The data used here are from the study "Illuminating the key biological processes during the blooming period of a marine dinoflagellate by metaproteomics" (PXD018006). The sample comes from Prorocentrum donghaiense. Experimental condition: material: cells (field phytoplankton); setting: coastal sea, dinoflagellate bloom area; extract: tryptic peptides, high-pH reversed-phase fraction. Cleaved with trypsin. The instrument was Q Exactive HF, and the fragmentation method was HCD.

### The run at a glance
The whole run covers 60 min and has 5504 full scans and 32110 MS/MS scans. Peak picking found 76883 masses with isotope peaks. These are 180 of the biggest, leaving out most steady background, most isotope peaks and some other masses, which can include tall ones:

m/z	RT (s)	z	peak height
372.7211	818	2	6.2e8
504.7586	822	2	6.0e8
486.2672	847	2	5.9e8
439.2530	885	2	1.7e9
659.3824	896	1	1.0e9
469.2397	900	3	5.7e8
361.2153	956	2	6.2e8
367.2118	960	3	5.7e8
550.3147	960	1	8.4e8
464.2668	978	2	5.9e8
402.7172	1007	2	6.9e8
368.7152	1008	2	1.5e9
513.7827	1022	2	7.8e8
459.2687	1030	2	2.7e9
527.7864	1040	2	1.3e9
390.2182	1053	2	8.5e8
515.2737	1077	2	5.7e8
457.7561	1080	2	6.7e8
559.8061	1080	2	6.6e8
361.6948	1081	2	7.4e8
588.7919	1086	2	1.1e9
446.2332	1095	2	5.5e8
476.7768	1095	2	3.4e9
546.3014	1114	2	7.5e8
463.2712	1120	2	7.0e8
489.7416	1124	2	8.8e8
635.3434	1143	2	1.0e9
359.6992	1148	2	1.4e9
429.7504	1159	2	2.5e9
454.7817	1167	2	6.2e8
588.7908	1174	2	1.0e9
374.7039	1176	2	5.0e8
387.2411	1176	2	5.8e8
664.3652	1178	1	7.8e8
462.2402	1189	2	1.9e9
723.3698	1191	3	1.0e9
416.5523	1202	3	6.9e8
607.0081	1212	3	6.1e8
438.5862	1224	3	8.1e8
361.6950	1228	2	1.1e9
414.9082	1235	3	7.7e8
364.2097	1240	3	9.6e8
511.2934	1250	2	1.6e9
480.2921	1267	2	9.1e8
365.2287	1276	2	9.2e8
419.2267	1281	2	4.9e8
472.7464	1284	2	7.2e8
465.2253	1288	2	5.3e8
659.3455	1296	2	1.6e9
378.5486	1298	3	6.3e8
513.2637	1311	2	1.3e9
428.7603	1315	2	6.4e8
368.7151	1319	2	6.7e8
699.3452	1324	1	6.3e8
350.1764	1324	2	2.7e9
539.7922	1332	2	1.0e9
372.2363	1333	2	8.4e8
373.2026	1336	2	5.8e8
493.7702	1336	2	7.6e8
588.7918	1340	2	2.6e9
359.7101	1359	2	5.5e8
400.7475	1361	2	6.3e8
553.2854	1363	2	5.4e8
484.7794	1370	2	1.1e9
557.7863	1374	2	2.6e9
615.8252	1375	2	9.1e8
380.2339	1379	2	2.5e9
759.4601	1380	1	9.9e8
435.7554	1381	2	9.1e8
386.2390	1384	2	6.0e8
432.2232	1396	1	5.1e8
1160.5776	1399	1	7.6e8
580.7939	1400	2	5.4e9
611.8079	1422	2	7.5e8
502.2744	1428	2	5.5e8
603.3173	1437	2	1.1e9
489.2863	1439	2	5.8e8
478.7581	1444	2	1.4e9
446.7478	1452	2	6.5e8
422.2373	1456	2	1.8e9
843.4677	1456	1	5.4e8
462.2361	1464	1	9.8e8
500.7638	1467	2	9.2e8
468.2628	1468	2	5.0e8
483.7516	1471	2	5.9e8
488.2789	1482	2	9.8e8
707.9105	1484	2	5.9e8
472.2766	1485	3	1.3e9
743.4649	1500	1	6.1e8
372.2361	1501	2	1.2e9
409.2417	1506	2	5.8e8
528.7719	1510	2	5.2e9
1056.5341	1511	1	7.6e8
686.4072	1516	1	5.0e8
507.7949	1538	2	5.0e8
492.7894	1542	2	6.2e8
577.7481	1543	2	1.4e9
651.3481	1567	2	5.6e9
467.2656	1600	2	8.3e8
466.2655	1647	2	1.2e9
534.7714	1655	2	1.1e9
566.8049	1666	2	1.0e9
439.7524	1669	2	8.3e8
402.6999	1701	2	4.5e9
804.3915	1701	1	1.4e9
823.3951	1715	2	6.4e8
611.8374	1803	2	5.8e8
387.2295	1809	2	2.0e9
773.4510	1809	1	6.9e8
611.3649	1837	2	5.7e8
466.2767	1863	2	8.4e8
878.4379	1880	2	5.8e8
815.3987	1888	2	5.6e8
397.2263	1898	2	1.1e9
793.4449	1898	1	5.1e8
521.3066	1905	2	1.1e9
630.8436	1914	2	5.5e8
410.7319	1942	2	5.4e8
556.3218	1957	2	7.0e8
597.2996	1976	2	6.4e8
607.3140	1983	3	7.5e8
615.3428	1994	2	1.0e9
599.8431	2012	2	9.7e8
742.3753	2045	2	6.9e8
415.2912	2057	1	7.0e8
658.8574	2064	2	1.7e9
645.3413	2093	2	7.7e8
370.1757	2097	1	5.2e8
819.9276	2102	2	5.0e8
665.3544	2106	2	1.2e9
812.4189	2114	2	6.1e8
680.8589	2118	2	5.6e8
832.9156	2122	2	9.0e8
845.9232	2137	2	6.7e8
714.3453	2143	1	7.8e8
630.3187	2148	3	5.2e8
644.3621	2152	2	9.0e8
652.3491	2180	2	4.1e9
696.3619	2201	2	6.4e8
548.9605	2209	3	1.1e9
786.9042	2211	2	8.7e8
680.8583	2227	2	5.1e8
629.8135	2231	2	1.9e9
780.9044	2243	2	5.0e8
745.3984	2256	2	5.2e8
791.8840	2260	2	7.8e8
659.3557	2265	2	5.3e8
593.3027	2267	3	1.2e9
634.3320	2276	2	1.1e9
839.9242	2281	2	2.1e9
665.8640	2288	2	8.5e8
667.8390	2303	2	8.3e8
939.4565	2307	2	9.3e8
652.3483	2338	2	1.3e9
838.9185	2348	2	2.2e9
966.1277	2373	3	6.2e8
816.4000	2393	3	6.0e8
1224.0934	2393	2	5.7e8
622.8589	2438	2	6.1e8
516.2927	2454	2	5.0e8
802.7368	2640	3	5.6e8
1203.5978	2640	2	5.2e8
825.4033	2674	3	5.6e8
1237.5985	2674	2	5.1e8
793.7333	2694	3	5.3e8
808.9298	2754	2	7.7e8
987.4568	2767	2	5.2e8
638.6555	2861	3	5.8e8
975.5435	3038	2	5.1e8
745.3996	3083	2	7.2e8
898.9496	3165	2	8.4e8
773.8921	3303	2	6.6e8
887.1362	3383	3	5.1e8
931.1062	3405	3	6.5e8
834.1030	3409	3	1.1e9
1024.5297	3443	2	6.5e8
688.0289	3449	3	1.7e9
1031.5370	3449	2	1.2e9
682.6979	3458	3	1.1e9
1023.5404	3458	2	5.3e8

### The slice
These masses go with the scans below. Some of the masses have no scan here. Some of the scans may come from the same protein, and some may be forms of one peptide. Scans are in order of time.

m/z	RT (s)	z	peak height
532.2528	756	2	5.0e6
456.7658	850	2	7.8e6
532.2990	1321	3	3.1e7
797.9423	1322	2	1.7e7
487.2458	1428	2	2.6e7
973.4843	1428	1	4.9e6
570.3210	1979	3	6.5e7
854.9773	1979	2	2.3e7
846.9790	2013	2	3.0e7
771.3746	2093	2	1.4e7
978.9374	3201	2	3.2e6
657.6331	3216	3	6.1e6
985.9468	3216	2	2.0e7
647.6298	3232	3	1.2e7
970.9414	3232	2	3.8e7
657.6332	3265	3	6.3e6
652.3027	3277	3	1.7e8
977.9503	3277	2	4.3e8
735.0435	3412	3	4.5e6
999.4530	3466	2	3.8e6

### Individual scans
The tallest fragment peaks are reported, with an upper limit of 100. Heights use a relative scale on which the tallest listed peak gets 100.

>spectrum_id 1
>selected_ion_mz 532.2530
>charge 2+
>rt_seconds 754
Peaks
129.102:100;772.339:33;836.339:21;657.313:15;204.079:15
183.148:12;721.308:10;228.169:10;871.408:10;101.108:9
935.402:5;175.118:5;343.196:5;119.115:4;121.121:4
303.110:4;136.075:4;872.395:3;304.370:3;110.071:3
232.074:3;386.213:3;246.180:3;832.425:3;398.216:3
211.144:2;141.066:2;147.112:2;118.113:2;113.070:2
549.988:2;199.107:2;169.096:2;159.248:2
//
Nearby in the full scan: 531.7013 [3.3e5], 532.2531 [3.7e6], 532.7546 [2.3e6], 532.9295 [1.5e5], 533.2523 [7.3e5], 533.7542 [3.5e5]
Possible sequences:
  KVN(+0.98)GMM(+15.99)GPGR (weak)
  KVN(+0.98)GM(+15.99)MGPGR (weak)
Positional isomers that this scan does not fully resolve.
Peak identities for the leading candidate:
772.339,y8-CH4SO+
836.339,y8+
657.313,y7-CH4SO+
721.308,y7+
228.169,b2+
871.408,y9-CH4SO+
101.108,a1+
935.402,y9+
175.118,y1+
343.196,b3+
386.213,y4+
211.144,b2-NH3+

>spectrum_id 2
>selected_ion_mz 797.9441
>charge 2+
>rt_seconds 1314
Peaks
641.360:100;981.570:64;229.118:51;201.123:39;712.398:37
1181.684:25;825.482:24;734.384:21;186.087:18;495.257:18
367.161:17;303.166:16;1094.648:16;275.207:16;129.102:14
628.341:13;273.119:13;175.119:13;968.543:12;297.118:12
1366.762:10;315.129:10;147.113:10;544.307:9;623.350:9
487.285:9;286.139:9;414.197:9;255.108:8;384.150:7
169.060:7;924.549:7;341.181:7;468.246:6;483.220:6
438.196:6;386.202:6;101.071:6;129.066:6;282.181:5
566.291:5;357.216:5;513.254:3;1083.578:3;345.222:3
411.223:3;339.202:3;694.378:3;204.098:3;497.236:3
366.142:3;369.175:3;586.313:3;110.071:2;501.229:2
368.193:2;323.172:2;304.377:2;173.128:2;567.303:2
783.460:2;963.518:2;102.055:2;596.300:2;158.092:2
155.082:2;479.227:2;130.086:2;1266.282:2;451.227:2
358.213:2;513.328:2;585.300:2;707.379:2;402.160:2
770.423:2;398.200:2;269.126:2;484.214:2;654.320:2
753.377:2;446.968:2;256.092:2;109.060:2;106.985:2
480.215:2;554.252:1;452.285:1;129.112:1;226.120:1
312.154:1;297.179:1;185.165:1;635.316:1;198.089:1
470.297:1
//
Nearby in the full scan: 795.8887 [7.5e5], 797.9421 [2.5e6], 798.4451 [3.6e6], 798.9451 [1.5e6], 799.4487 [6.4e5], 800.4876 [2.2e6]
Possible sequences:
  VEGQSIGVIAPGPDKK (very strong)
Peak identities:
641.360,y6+
981.570,y10+
229.118,b2+
201.123,a2+
712.398,y7+
1181.684,y12+
825.482,y8+
186.087,internal GQ
495.257,internal PGPDK
367.161,internal PGPD
1094.648,y11+
275.207,y2+
129.102,y1-H2O+
273.119,internal GQS
297.118,internal EGQ-H2O
1366.762,y14+
315.129,internal EGQ
147.113,y1+
544.307,y5+
623.350,y6-H2O+
487.285,y4+
286.139,b3+
414.197,b4+
255.108,internal GQS-H2O
924.549,y9+
341.181,internal PDK
483.220,b5-H2O+
386.202,a4+
101.071,imm. Q
282.181,internal IAP
339.202,internal IAPG
501.229,b5+
323.172,internal APGP
102.055,imm. E
596.300,b6-H2O+
158.092,internal GQ-CO
155.082,internal PG
130.086,y1-NH3+
402.160,internal EGQS
398.200,internal GPDK
753.377,b8-NH3+
226.120,internal APG

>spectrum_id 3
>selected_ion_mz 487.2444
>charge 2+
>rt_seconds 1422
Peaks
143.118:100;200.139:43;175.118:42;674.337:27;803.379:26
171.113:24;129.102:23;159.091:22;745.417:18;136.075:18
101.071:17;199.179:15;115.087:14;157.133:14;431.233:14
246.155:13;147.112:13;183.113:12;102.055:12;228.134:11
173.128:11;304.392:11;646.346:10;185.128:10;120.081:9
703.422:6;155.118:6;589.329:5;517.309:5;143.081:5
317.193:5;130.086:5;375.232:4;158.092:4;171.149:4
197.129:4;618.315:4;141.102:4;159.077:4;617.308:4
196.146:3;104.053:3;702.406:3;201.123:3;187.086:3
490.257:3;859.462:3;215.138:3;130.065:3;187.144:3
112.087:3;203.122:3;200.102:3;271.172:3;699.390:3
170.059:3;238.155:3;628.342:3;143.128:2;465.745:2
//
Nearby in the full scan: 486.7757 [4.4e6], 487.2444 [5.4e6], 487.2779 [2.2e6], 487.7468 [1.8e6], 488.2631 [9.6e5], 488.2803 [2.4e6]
Possible sequences:
  GIEGWNAAR (strong)
Peak identities:
143.118,a2+
175.118,y1+
674.337,y6+
803.379,y7+
171.113,b2+
159.091,imm. W
115.087,internal AA-CO
431.233,y4+
246.155,y2+
102.055,imm. E
143.081,internal AA
317.193,y3+
158.092,y1-NH3+
617.308,y5+
112.087,imm. R-NH3

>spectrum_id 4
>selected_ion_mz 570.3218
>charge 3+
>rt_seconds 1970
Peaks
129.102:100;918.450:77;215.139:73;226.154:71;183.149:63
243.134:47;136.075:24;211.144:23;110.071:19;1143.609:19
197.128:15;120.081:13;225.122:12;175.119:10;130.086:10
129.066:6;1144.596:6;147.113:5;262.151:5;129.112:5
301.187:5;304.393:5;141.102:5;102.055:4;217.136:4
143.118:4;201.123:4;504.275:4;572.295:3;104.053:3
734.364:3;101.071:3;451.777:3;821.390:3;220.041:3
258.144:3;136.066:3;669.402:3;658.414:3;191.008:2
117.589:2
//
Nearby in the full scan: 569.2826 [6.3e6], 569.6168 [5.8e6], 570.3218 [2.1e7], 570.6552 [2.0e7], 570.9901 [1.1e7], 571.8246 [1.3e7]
Possible sequences:
  EIIPIPKPSTEIESR (weak)
  EIIPIPKPSTELESR (weak)
Mass alone cannot separate the I and L versions.
Peak identities for the leading candidate:
918.450,y8+
215.139,a2+
243.134,b2+
1143.609,y10+
225.122,b2-H2O+
175.119,y1+
262.151,y2+
129.112,imm. R
102.055,a1+
504.275,y4+
572.295,y10++
734.364,y6+
821.390,y7+

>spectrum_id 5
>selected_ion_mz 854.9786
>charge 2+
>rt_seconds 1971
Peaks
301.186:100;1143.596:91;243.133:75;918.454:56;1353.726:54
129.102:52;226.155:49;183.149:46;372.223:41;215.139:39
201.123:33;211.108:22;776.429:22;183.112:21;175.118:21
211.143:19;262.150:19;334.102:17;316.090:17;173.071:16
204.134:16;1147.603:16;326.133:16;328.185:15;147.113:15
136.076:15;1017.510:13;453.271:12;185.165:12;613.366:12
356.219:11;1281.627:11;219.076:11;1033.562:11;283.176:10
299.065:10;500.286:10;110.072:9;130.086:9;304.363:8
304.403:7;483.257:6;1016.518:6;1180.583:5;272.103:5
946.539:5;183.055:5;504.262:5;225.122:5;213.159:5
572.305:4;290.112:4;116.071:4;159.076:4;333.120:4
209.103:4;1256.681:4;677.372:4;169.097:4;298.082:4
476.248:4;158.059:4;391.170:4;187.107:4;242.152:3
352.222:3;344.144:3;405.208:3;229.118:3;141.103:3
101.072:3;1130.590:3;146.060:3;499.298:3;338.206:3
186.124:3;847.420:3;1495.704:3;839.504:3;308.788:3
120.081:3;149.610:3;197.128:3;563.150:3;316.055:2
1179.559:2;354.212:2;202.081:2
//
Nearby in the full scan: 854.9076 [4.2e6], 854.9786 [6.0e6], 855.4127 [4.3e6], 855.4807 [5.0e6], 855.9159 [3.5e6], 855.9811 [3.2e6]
Possible sequences:
  EIIPIPKPSTEIESR (weak)
  EIIPIPKPSTELESR (weak)
Mass alone cannot separate the I and L versions.
Peak identities for the leading candidate:
1143.596,y10+
243.133,b2+
918.454,y8+
1353.726,y12+
215.139,a2+
175.118,y1+
262.150,y2+
453.271,b4+
356.219,b3+
225.122,b2-H2O+
572.305,y10++
1256.681,y11+
677.372,y12++
338.206,b3-H2O+

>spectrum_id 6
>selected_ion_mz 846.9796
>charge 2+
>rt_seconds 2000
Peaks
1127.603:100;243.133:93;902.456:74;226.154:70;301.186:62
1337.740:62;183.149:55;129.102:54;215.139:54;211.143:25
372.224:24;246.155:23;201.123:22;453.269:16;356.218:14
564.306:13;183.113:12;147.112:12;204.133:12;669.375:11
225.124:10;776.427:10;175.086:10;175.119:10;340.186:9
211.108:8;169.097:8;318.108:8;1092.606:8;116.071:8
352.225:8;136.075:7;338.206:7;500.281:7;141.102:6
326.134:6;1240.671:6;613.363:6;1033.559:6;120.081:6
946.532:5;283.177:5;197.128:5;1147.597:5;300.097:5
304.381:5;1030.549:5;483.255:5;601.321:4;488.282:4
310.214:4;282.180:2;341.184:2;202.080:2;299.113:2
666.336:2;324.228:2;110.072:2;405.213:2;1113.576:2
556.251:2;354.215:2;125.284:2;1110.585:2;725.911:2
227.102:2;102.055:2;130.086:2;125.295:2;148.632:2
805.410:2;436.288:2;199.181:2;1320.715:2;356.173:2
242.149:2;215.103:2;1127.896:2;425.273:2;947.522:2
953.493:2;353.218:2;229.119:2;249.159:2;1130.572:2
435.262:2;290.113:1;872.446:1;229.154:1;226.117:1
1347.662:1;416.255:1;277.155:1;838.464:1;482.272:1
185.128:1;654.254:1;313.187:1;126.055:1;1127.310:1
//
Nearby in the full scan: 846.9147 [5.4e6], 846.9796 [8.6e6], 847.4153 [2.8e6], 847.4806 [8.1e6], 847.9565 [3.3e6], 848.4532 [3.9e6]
Possible sequences:
  EIIPIPKPSTEIEAR (weak)
  EIIPIPKPSTELEAR (weak)
Mass alone cannot separate the I and L versions.
Peak identities for the leading candidate:
1127.603,y10+
243.133,b2+
902.456,y8+
226.154,internal PK
1337.740,y12+
183.149,internal IP-CO
215.139,a2+
211.143,internal IP
246.155,y2+
453.269,b4+
356.218,b3+
564.306,y10++
669.375,y12++
225.124,b2-H2O+
175.119,y1+
338.206,b3-H2O+
1030.549,y9+
488.282,y4+
324.228,internal IIP
1110.585,y10-NH3+
725.911,y13++
102.055,a1+
805.410,y7+
436.288,internal PIPK
1320.715,y12-NH3+
425.273,a4+
435.262,b4-H2O+
838.464,parent-NH3++
313.187,internal KPS

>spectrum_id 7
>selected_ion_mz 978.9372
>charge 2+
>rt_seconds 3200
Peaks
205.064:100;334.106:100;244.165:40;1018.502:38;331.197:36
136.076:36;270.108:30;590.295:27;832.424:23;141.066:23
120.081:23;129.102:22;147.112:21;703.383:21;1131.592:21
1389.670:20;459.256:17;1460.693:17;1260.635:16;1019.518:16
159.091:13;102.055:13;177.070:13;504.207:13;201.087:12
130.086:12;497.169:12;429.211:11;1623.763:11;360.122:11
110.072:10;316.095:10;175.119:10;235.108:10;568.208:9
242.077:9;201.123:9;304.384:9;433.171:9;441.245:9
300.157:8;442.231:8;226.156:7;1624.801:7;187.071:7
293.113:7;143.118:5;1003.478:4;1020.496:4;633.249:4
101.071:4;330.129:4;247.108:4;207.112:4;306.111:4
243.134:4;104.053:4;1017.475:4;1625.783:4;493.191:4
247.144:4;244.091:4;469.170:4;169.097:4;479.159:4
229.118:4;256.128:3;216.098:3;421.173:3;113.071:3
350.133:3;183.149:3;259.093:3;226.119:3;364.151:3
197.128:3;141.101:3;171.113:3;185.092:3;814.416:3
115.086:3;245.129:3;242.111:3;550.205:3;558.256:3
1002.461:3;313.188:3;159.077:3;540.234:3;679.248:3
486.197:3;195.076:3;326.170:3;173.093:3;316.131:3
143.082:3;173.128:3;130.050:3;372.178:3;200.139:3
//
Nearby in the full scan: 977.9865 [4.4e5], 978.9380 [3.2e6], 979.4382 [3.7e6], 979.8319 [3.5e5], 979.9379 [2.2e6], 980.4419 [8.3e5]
Possible sequences:
  M(+15.99)GEYAEELWELMQSPK (very strong)
Peak identities:
205.064,b2+
334.106,b3+
244.165,y2+
1018.502,y8+
331.197,y3+
136.076,imm. Y
270.108,b3-CH4SO+
590.295,y5+
832.424,y7+
141.066,b2-CH4SO+
129.102,y1-H2O+
147.112,y1+
703.383,y6+
1131.592,y9+
1389.670,y11+
459.256,y4+
1460.693,y12+
1260.635,y10+
159.091,imm. W
102.055,imm. E
177.070,a2+
504.207,b5-CH4SO+
201.087,internal AE
130.086,y1-NH3+
497.169,b4+
429.211,internal ELW
1623.763,y13+
316.095,b3-H2O+
235.108,internal YA
568.208,b5+
433.171,b4-CH4SO+
441.245,y4-H2O+
442.231,y4-NH3+
226.156,y2-H2O+
187.071,internal GE
293.113,internal EY
633.249,b6-CH4SO+
101.071,imm. Q
330.129,internal AEE
207.112,internal YA-CO
306.111,a3+
243.134,internal EL
104.053,imm. M
493.191,internal EYAE
479.159,b4-H2O+
216.098,internal QS
421.173,internal GEYA
350.133,internal GEY
259.093,internal EE
364.151,internal EYA
185.092,internal SP
814.416,y7-H2O+
245.129,internal LM
558.256,internal EELW
313.188,y3-H2O+
159.077,internal GE-CO
173.093,internal AE-CO
316.131,internal WE
372.178,internal EEL

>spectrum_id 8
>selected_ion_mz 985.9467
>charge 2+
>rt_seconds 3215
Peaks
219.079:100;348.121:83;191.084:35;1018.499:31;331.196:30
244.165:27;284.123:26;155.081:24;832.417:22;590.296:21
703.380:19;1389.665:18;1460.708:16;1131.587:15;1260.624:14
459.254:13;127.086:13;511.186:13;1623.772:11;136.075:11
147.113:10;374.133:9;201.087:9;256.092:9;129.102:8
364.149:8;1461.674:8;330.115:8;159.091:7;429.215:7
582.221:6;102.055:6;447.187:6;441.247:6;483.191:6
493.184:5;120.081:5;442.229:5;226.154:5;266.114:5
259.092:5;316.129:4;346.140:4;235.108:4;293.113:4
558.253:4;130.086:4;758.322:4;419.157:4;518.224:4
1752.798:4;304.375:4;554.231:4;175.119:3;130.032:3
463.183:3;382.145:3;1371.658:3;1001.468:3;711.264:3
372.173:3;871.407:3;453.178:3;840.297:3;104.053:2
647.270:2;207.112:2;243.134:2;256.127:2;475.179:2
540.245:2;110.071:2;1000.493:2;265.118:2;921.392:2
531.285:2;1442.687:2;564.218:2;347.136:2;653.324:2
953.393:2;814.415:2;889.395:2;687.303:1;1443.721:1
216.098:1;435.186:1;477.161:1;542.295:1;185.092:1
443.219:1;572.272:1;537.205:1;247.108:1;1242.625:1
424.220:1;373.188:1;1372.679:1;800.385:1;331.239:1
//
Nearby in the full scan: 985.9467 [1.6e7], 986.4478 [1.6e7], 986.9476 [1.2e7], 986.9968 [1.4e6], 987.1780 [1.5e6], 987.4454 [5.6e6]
Possible sequences:
  M(+15.99)AEYAEELWELMQSPK (very strong)
Peak identities:
219.079,b2+
348.121,b3+
191.084,a2+
1018.499,y8+
331.196,y3+
244.165,y2+
284.123,b3-CH4SO+
155.081,b2-CH4SO+
832.417,y7+
590.296,y5+
703.380,y6+
1389.665,y11+
1460.708,y12+
1131.587,y9+
1260.624,y10+
459.254,y4+
511.186,b4+
1623.772,y13+
136.075,imm. Y
147.113,y1+
201.087,internal AE
129.102,y1-H2O+
364.149,internal AEY
330.115,b3-H2O+
159.091,imm. W
429.215,internal ELW
582.221,b5+
102.055,imm. E
447.187,b4-CH4SO+
441.247,y4-H2O+
483.191,a4+
442.229,y4-NH3+
226.154,y2-H2O+
259.092,internal EE
316.129,internal WE
346.140,internal AEY-H2O
235.108,internal YA
293.113,internal EY
558.253,internal EELW
130.086,y1-NH3+
518.224,b5-CH4SO+
1752.798,y14+
1371.658,y11-H2O+
1001.468,y8-NH3+
711.264,b6+
372.173,internal EEL
840.297,b7+
104.053,imm. M
647.270,b6-CH4SO+
207.112,internal YA-CO
243.134,internal EL
1000.493,y8-H2O+
265.118,internal EY-CO
1442.687,y12-H2O+
347.136,internal MQS
953.393,b8+
814.415,y7-H2O+
889.395,b8-CH4SO+
216.098,internal QS
435.186,internal AEYA
542.295,internal LWEL
185.092,internal SP
1242.625,y10-H2O+
373.188,internal LMQ

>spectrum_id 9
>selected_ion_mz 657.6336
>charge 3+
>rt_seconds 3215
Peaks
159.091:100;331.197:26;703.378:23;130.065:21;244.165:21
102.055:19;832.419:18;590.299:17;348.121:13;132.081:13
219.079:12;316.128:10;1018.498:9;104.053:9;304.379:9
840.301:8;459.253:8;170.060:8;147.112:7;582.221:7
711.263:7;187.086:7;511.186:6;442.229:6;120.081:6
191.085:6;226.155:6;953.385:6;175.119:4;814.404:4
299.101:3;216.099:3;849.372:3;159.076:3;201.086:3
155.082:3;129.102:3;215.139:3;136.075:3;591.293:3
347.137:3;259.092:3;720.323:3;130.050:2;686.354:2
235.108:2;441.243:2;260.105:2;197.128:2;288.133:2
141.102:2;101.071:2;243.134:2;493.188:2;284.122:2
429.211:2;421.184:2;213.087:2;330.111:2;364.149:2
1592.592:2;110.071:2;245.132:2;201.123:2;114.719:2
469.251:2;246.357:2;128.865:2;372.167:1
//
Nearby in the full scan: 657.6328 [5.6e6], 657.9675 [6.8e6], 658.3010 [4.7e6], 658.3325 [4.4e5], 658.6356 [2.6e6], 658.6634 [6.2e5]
The same neutral mass as scan 8, in a different charge state and at about the same time. The peaks in common include that scan's y1+, y2+, y3+, y4+, y5+, y6+, y7+ and y8+.
Possible sequences:
  M(+15.99)AEYAEELWELMQSPK (very strong)
Peak identities:
159.091,imm. W
331.197,y3+
703.378,y6+
244.165,y2+
102.055,imm. E
832.419,y7+
590.299,y5+
348.121,b3+
219.079,b2+
316.128,internal WE
1018.498,y8+
104.053,imm. M
840.301,b7+
459.253,y4+
147.112,y1+
582.221,b5+
711.263,b6+
511.186,b4+
442.229,y4-NH3+
191.085,a2+
226.155,y2-H2O+
953.385,b8+
814.404,y7-H2O+
216.099,internal QS
201.086,internal AE
155.082,b2-CH4SO+
129.102,y1-H2O+
215.139,internal EL-CO
136.075,imm. Y
347.137,internal MQS
259.092,internal EE
686.354,y6-NH3+
235.108,internal YA
441.243,y4-H2O+
260.105,internal MQ
288.133,internal WE-CO
101.071,imm. Q
243.134,internal EL
493.188,internal EYAE
284.122,b3-CH4SO+
429.211,internal ELW
330.111,b3-H2O+
364.149,internal AEY
245.132,internal LM

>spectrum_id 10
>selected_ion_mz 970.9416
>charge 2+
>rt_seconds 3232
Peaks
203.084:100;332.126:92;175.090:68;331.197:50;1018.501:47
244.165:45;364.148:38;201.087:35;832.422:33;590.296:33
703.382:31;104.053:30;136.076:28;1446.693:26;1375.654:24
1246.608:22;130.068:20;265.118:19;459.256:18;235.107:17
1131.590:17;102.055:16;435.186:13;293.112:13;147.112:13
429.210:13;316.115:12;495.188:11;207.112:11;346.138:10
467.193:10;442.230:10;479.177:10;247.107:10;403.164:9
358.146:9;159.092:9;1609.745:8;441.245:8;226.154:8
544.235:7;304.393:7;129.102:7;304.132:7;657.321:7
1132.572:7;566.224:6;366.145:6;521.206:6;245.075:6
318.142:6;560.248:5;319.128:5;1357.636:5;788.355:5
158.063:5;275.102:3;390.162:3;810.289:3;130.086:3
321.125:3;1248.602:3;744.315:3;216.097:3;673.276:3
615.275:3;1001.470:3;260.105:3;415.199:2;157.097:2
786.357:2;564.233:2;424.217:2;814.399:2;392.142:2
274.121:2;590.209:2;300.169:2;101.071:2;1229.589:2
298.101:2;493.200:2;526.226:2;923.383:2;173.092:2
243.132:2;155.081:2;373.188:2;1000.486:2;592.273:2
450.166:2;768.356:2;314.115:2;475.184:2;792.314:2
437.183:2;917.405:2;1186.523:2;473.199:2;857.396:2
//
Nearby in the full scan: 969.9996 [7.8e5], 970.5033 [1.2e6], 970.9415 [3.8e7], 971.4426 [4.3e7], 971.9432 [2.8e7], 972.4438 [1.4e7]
Relative to scan 7, the neutral mass is about 15.99 Da lighter. Recurring here: scan 7's y2+, y3+, y4+, y5+, y6+, y7+, y8+ and y9+.
Possible sequences:
  MGEYAEELWELMQSPK (very strong)
Peak identities:
331.197,y3+
1018.501,y8+
244.165,y2+
364.148,internal EYA
832.422,y7+
590.296,y5+
703.382,y6+
104.053,imm. M
136.076,imm. Y
459.256,y4+
1131.590,y9+
102.055,imm. E
147.112,y1+
429.210,internal ELW
346.138,internal EYA-H2O
442.230,y4-NH3+
159.092,imm. W
441.245,y4-H2O+
226.154,y2-H2O+
129.102,y1-H2O+
810.289,b7+
130.086,y1-NH3+
1001.470,y8-NH3+
101.071,imm. Q
923.383,b8+
373.188,internal LMQ
1000.486,y8-H2O+

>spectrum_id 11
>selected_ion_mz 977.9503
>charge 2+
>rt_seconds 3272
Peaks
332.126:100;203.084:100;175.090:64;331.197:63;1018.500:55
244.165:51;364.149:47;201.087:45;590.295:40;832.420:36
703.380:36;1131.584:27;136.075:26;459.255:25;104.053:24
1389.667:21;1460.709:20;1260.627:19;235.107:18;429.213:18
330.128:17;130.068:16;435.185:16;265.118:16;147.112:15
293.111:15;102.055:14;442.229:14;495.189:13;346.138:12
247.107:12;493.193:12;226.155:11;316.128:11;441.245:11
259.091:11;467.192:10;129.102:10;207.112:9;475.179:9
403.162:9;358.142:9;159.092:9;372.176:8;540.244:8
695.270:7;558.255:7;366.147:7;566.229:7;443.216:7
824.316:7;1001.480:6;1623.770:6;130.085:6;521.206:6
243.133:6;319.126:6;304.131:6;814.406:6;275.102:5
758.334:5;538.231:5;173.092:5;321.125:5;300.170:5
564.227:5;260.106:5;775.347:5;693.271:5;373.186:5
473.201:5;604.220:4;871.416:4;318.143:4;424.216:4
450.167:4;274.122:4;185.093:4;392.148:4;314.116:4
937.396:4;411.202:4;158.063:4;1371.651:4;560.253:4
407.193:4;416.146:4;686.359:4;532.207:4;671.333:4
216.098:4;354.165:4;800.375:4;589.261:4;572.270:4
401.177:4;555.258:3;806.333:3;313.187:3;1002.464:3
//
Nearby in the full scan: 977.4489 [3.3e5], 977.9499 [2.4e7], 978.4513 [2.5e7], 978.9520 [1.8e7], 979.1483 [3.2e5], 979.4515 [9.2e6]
Against scan 8, the neutral mass is about 15.99 Da lighter. Shared peaks include scan 8's y6+, y7+, y8+, y9+, y10+, y11+, y12+ and y13+. Moved by the same mass: that scan's b2+ to 203.084, b3+ to 332.126, b4+ to 495.189, b5+ to 566.229, b6+ to 695.270.
Possible sequences:
  MAEYAEELWELMQSPK (very strong)
Peak identities:
332.126,b3+
203.084,b2+
175.090,a2+
331.197,y3+
1018.500,y8+
244.165,y2+
364.149,internal AEY
201.087,internal AE
590.295,y5+
832.420,y7+
703.380,y6+
1131.584,y9+
136.075,imm. Y
459.255,y4+
104.053,imm. M
1389.667,y11+
1460.709,y12+
1260.627,y10+
235.107,internal YA
429.213,internal ELW
330.128,internal AEE
435.185,internal AEYA
265.118,internal EY-CO
147.112,y1+
293.111,internal EY
102.055,imm. E
442.229,y4-NH3+
495.189,b4+
346.138,internal AEY-H2O
493.193,internal EYAE
226.155,y2-H2O+
316.128,internal WE
441.245,y4-H2O+
259.091,internal EE
467.192,a4+
129.102,y1-H2O+
207.112,internal YA-CO
159.092,imm. W
372.176,internal EEL
695.270,b6+
558.255,internal EELW
566.229,b5+
443.216,internal AEEL
824.316,b7+
1001.480,y8-NH3+
1623.770,y13+
130.085,y1-NH3+
243.133,internal EL
304.131,a3+
814.406,y7-H2O+
275.102,internal EY-H2O
538.231,a5+
173.092,internal AE-CO
300.170,internal LW
260.106,internal MQ
185.093,internal SP
314.116,b3-H2O+
937.396,b8+
411.202,internal ELW-H2O
1371.651,y11-H2O+
560.253,internal WELM
686.359,y6-NH3+
216.098,internal QS
354.165,internal EEL-H2O
313.187,y3-H2O+

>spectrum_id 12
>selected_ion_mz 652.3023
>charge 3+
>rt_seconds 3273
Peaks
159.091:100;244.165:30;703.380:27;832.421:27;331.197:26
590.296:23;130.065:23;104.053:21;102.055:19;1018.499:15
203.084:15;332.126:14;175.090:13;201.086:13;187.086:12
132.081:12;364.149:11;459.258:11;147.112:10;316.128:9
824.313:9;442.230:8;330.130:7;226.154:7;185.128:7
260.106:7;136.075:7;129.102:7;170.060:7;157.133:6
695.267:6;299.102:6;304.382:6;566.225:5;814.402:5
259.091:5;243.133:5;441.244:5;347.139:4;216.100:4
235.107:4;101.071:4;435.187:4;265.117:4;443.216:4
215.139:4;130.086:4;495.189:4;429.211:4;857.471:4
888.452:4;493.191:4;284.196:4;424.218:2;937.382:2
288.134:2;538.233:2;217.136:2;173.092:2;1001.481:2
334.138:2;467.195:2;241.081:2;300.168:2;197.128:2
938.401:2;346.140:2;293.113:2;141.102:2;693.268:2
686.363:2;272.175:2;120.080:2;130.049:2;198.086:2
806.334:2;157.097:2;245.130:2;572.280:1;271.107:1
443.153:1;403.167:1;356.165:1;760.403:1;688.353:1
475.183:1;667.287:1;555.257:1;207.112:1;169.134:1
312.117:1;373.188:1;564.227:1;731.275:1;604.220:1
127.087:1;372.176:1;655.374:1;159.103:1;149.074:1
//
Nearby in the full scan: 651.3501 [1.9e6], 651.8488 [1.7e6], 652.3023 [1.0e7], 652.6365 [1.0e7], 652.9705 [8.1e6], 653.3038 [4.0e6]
Same neutral mass as scan 11, in a different charge state and at about the same time. Recurring here: that scan's y1+, y2+, y3+, y4+, y5+, y6+, y7+ and y8+.
Possible sequences:
  MAEYAEELWELMQSPK (very strong)
Peak identities:
159.091,imm. W
244.165,y2+
703.380,y6+
832.421,y7+
331.197,y3+
590.296,y5+
104.053,imm. M
102.055,imm. E
1018.499,y8+
203.084,b2+
332.126,b3+
175.090,a2+
201.086,internal AE
364.149,internal AEY
459.258,y4+
147.112,y1+
316.128,internal WE
824.313,b7+
442.230,y4-NH3+
330.130,internal AEE
226.154,y2-H2O+
260.106,internal MQ
136.075,imm. Y
129.102,y1-H2O+
695.267,b6+
566.225,b5+
259.091,internal EE
243.133,internal EL
441.244,y4-H2O+
347.139,internal MQS
235.107,internal YA
101.071,imm. Q
435.187,internal AEYA
265.117,internal EY-CO
443.216,internal AEEL
215.139,internal EL-CO
130.086,y1-NH3+
495.189,b4+
429.211,internal ELW
493.191,internal EYAE
288.134,internal WE-CO
538.233,a5+
217.136,internal LM-CO
173.092,internal AE-CO
1001.481,y8-NH3+
467.195,a4+
241.081,internal EE-H2O
300.168,internal LW
346.140,internal AEY-H2O
293.113,internal EY
272.175,internal LW-CO
157.097,y3-H2O++
245.130,internal LM
572.280,y5-H2O+
207.112,internal YA-CO
312.117,internal AEE-H2O
373.188,internal LMQ
372.176,internal EEL

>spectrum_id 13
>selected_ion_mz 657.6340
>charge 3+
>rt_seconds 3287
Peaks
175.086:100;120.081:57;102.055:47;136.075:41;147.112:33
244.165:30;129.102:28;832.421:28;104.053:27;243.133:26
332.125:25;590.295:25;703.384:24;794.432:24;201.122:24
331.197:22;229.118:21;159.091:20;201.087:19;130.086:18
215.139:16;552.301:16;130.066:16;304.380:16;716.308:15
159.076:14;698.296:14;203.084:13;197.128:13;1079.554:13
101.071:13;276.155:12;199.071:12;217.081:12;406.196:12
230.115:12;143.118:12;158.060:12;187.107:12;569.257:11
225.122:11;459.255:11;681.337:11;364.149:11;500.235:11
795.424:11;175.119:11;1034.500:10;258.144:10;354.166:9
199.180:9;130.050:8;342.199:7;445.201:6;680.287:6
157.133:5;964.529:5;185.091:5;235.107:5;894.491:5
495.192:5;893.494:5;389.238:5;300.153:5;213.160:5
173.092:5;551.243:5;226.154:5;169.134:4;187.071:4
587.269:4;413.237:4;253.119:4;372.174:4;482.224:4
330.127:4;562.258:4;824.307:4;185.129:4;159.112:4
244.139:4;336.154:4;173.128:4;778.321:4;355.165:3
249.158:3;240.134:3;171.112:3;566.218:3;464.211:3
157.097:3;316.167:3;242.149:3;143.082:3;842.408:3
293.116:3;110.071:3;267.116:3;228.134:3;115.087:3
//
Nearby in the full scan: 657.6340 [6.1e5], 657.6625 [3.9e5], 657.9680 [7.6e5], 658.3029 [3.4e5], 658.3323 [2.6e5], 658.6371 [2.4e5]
Same precursor as scan 9. A modification may sit on another residue here, which would move the fragments between the two sites. Shared peaks include that scan's y1+, y2+, y3+, y4+, y5+, y6+ and y7+.
Possible sequences:
  MAEYAEELW(+15.99)ELMQSPK (very strong)
Peak identities:
175.086,a2+
102.055,imm. E
136.075,imm. Y
147.112,y1+
244.165,y2+
129.102,y1-H2O+
832.421,y7+
104.053,imm. M
332.125,b3+
590.295,y5+
703.384,y6+
331.197,y3+
159.091,imm. W
130.086,y1-NH3+
203.084,b2+
101.071,imm. Q
459.255,y4+
364.149,internal AEY
1034.500,y8+
354.166,internal EEL-H2O
495.192,b4+
226.154,y2-H2O+
372.174,internal EEL
330.127,internal AEE
824.307,b7+
157.097,y3-H2O++

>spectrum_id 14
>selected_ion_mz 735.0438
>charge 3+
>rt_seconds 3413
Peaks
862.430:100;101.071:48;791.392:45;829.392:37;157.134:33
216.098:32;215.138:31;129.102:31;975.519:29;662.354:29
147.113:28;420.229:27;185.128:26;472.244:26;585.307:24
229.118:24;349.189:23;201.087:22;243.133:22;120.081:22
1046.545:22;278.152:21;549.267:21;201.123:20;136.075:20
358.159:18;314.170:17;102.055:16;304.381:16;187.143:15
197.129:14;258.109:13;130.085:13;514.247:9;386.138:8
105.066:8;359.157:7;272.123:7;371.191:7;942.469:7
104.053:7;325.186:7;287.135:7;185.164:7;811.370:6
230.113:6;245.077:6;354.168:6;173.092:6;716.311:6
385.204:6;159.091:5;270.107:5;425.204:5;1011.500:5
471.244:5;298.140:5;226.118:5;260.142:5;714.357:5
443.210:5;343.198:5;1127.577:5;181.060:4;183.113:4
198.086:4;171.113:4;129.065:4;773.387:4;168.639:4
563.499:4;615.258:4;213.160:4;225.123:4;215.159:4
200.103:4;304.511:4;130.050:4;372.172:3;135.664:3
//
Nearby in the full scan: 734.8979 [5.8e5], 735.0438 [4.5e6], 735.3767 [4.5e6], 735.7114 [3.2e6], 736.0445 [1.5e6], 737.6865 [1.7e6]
Possible sequences:
  LTQEIEDLSQAIAEIEAAMK (moderate)
Peak identities:
862.430,y8+
101.071,imm. Q
791.392,y7+
829.392,b7+
157.134,internal AI-CO
216.098,internal SQ
215.138,b2+
129.102,y1-H2O+
975.519,y9+
662.354,y6+
147.113,y1+
420.229,y4+
185.128,internal AI
472.244,b4+
229.118,internal DL
349.189,y3+
201.087,internal AE
243.133,internal EI
1046.545,y10+
278.152,y2+
549.267,y5+
201.123,internal LS
358.159,internal IED
314.170,internal IAE
102.055,imm. E
187.143,a2+
197.129,b2-H2O+
258.109,internal QE
130.085,y1-NH3+
359.157,internal TQE
272.123,internal EAA
371.191,internal QEI
942.469,b8+
104.053,imm. M
325.186,b3-H2O+
287.135,internal SQA
811.370,b7-H2O+
230.113,internal TQ
245.077,internal ED
173.092,internal AE-CO
385.204,internal AIAE
1011.500,b9-H2O+
471.244,internal IEDL
260.142,y2-H2O+
714.357,b6+
443.210,internal AEIE
343.198,b3+
183.113,internal LS-H2O
198.086,internal SQ-H2O
773.387,y7-H2O+
225.123,internal EI-H2O
200.103,internal QA
372.172,internal EIE

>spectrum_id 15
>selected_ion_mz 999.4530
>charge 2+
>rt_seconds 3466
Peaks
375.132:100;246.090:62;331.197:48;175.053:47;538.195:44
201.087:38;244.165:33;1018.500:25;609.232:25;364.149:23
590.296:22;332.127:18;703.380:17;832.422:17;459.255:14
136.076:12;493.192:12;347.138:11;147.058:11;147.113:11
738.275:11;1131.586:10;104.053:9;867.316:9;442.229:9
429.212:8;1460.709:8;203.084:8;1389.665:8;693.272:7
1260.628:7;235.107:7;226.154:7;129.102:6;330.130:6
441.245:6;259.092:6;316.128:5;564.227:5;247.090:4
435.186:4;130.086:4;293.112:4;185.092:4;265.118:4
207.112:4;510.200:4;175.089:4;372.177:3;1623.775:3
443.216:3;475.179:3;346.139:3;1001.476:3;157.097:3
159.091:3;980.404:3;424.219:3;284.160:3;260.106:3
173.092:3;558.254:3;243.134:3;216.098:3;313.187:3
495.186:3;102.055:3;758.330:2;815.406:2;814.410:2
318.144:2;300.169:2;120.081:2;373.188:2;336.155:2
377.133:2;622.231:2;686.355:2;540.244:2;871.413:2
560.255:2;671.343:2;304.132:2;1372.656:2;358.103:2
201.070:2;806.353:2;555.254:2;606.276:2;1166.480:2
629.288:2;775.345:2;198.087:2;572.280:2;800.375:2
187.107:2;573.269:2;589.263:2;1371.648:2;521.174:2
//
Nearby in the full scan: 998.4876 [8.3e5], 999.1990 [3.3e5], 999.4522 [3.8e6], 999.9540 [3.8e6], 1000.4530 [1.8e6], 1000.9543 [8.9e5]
Compared with scan 11, this peptide measures about 43.01 Da heavier. Shared peaks include that scan's y6+, y7+, y8+, y9+, y10+, y11+, y12+ and y13+. Moved by the same mass: scan 11's b2+ to 246.090, b3+ to 375.132, b4+ to 538.195, b5+ to 609.232, b6+ to 738.275.
Possible sequences:
  (+43.01)-MAEYAEELWELMQSPK (strong)
Peak identities:
375.132,b3+
246.090,b2+
331.197,y3+
175.053,b1+
538.195,b4+
201.087,internal AE
244.165,y2+
1018.500,y8+
609.232,b5+
364.149,internal AEY
590.296,y5+
703.380,y6+
832.422,y7+
459.255,y4+
136.076,imm. Y
493.192,internal EYAE
347.138,a3+
147.058,a1+
147.113,y1+
738.275,b6+
1131.586,y9+
104.053,imm. M
867.316,b7+
442.229,y4-NH3+
429.212,internal ELW
1460.709,y12+
1389.665,y11+
1260.628,y10+
235.107,internal YA
226.154,y2-H2O+
129.102,y1-H2O+
330.130,internal AEE
441.245,y4-H2O+
259.092,internal EE
316.128,internal WE
435.186,internal AEYA
130.086,y1-NH3+
293.112,internal EY
185.092,internal SP
265.118,internal EY-CO
207.112,internal YA-CO
510.200,a4+
372.177,internal EEL
1623.775,y13+
443.216,internal AEEL
346.139,internal AEY-H2O
1001.476,y8-NH3+
157.097,internal SP-CO
159.091,imm. W
980.404,b8+
260.106,internal MQ
173.092,internal AE-CO
558.254,internal EELW
243.134,internal EL
216.098,internal QS
313.187,y3-H2O+
102.055,imm. E
815.406,y7-H2O+ isotope
814.410,y7-H2O+
300.169,internal LW
373.188,internal LMQ
686.355,y6-NH3+
560.255,internal WELM
1372.656,y11-H2O+ isotope
1166.480,b9+
198.087,internal QS-H2O
572.280,y5-H2O+
573.269,y5-NH3+
1371.648,y11-H2O+

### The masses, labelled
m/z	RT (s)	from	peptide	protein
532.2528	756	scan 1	KVN(+0.98)GMM(+15.99)GPGR (site uncertain)	60S ribosomal protein L13 (A0ABN9RSD9)
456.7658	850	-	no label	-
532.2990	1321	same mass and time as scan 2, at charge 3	VEGQSIGVIAPGPDKK	ferredoxin--NADP(+) reductase (A0ABN9RNN4)
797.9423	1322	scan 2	VEGQSIGVIAPGPDKK	ferredoxin--NADP(+) reductase (A0ABN9RNN4)
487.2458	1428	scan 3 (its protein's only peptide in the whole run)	GIEGWNAAR	WW domain-containing protein (A0ABN9Y0Z6) (rests on one peptide)
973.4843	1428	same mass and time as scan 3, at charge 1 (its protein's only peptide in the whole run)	GIEGWNAAR	WW domain-containing protein (A0ABN9Y0Z6) (rests on one peptide)
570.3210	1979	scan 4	EIIPIPKPSTEIESR (I or L uncertain)	a variant or close relative of 60S ribosomal protein L13 (A0ABN9RSD9)
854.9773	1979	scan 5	EIIPIPKPSTEIESR (I or L uncertain)	a variant or close relative of 60S ribosomal protein L13 (A0ABN9RSD9)
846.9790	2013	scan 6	EIIPIPKPSTEIEAR (I or L uncertain)	60S ribosomal protein L13 (A0ABN9RSD9)
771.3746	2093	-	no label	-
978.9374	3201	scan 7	M(+15.99)GEYAEELWELMQSPK	a variant or close relative of ferredoxin--NADP(+) reductase (A0ABN9RNN4)
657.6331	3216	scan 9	M(+15.99)AEYAEELWELMQSPK	ferredoxin--NADP(+) reductase (A0ABN9RNN4)
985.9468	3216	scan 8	M(+15.99)AEYAEELWELMQSPK	ferredoxin--NADP(+) reductase (A0ABN9RNN4)
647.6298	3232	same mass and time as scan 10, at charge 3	MGEYAEELWELMQSPK	a variant or close relative of ferredoxin--NADP(+) reductase (A0ABN9RNN4)
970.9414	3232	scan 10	MGEYAEELWELMQSPK	a variant or close relative of ferredoxin--NADP(+) reductase (A0ABN9RNN4)
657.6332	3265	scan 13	MAEYAEELW(+15.99)ELMQSPK	ferredoxin--NADP(+) reductase (A0ABN9RNN4)
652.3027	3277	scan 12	MAEYAEELWELMQSPK	ferredoxin--NADP(+) reductase (A0ABN9RNN4)
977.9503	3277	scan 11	MAEYAEELWELMQSPK	ferredoxin--NADP(+) reductase (A0ABN9RNN4)
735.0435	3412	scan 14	LTQEIEDLSQAIAEIEAAMK (uncertain)	-
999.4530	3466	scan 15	(+43.01)-MAEYAEELWELMQSPK	ferredoxin--NADP(+) reductase (A0ABN9RNN4)

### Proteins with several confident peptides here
- Scans 1, 4, 5 and 6: 3 peptides of 60S ribosomal protein L13 (PCOR1329_LOCUS23270, A0ABN9RSD9, Prorocentrum cordatum) or of its close relatives.
- Scans 2, 7, 8, 9, 10, 11, 12, 13 and 15: 3 peptides of ferredoxin--NADP(+) reductase (PCOR1329_LOCUS22335, A0ABN9RNN4, Prorocentrum cordatum) or of its close relatives.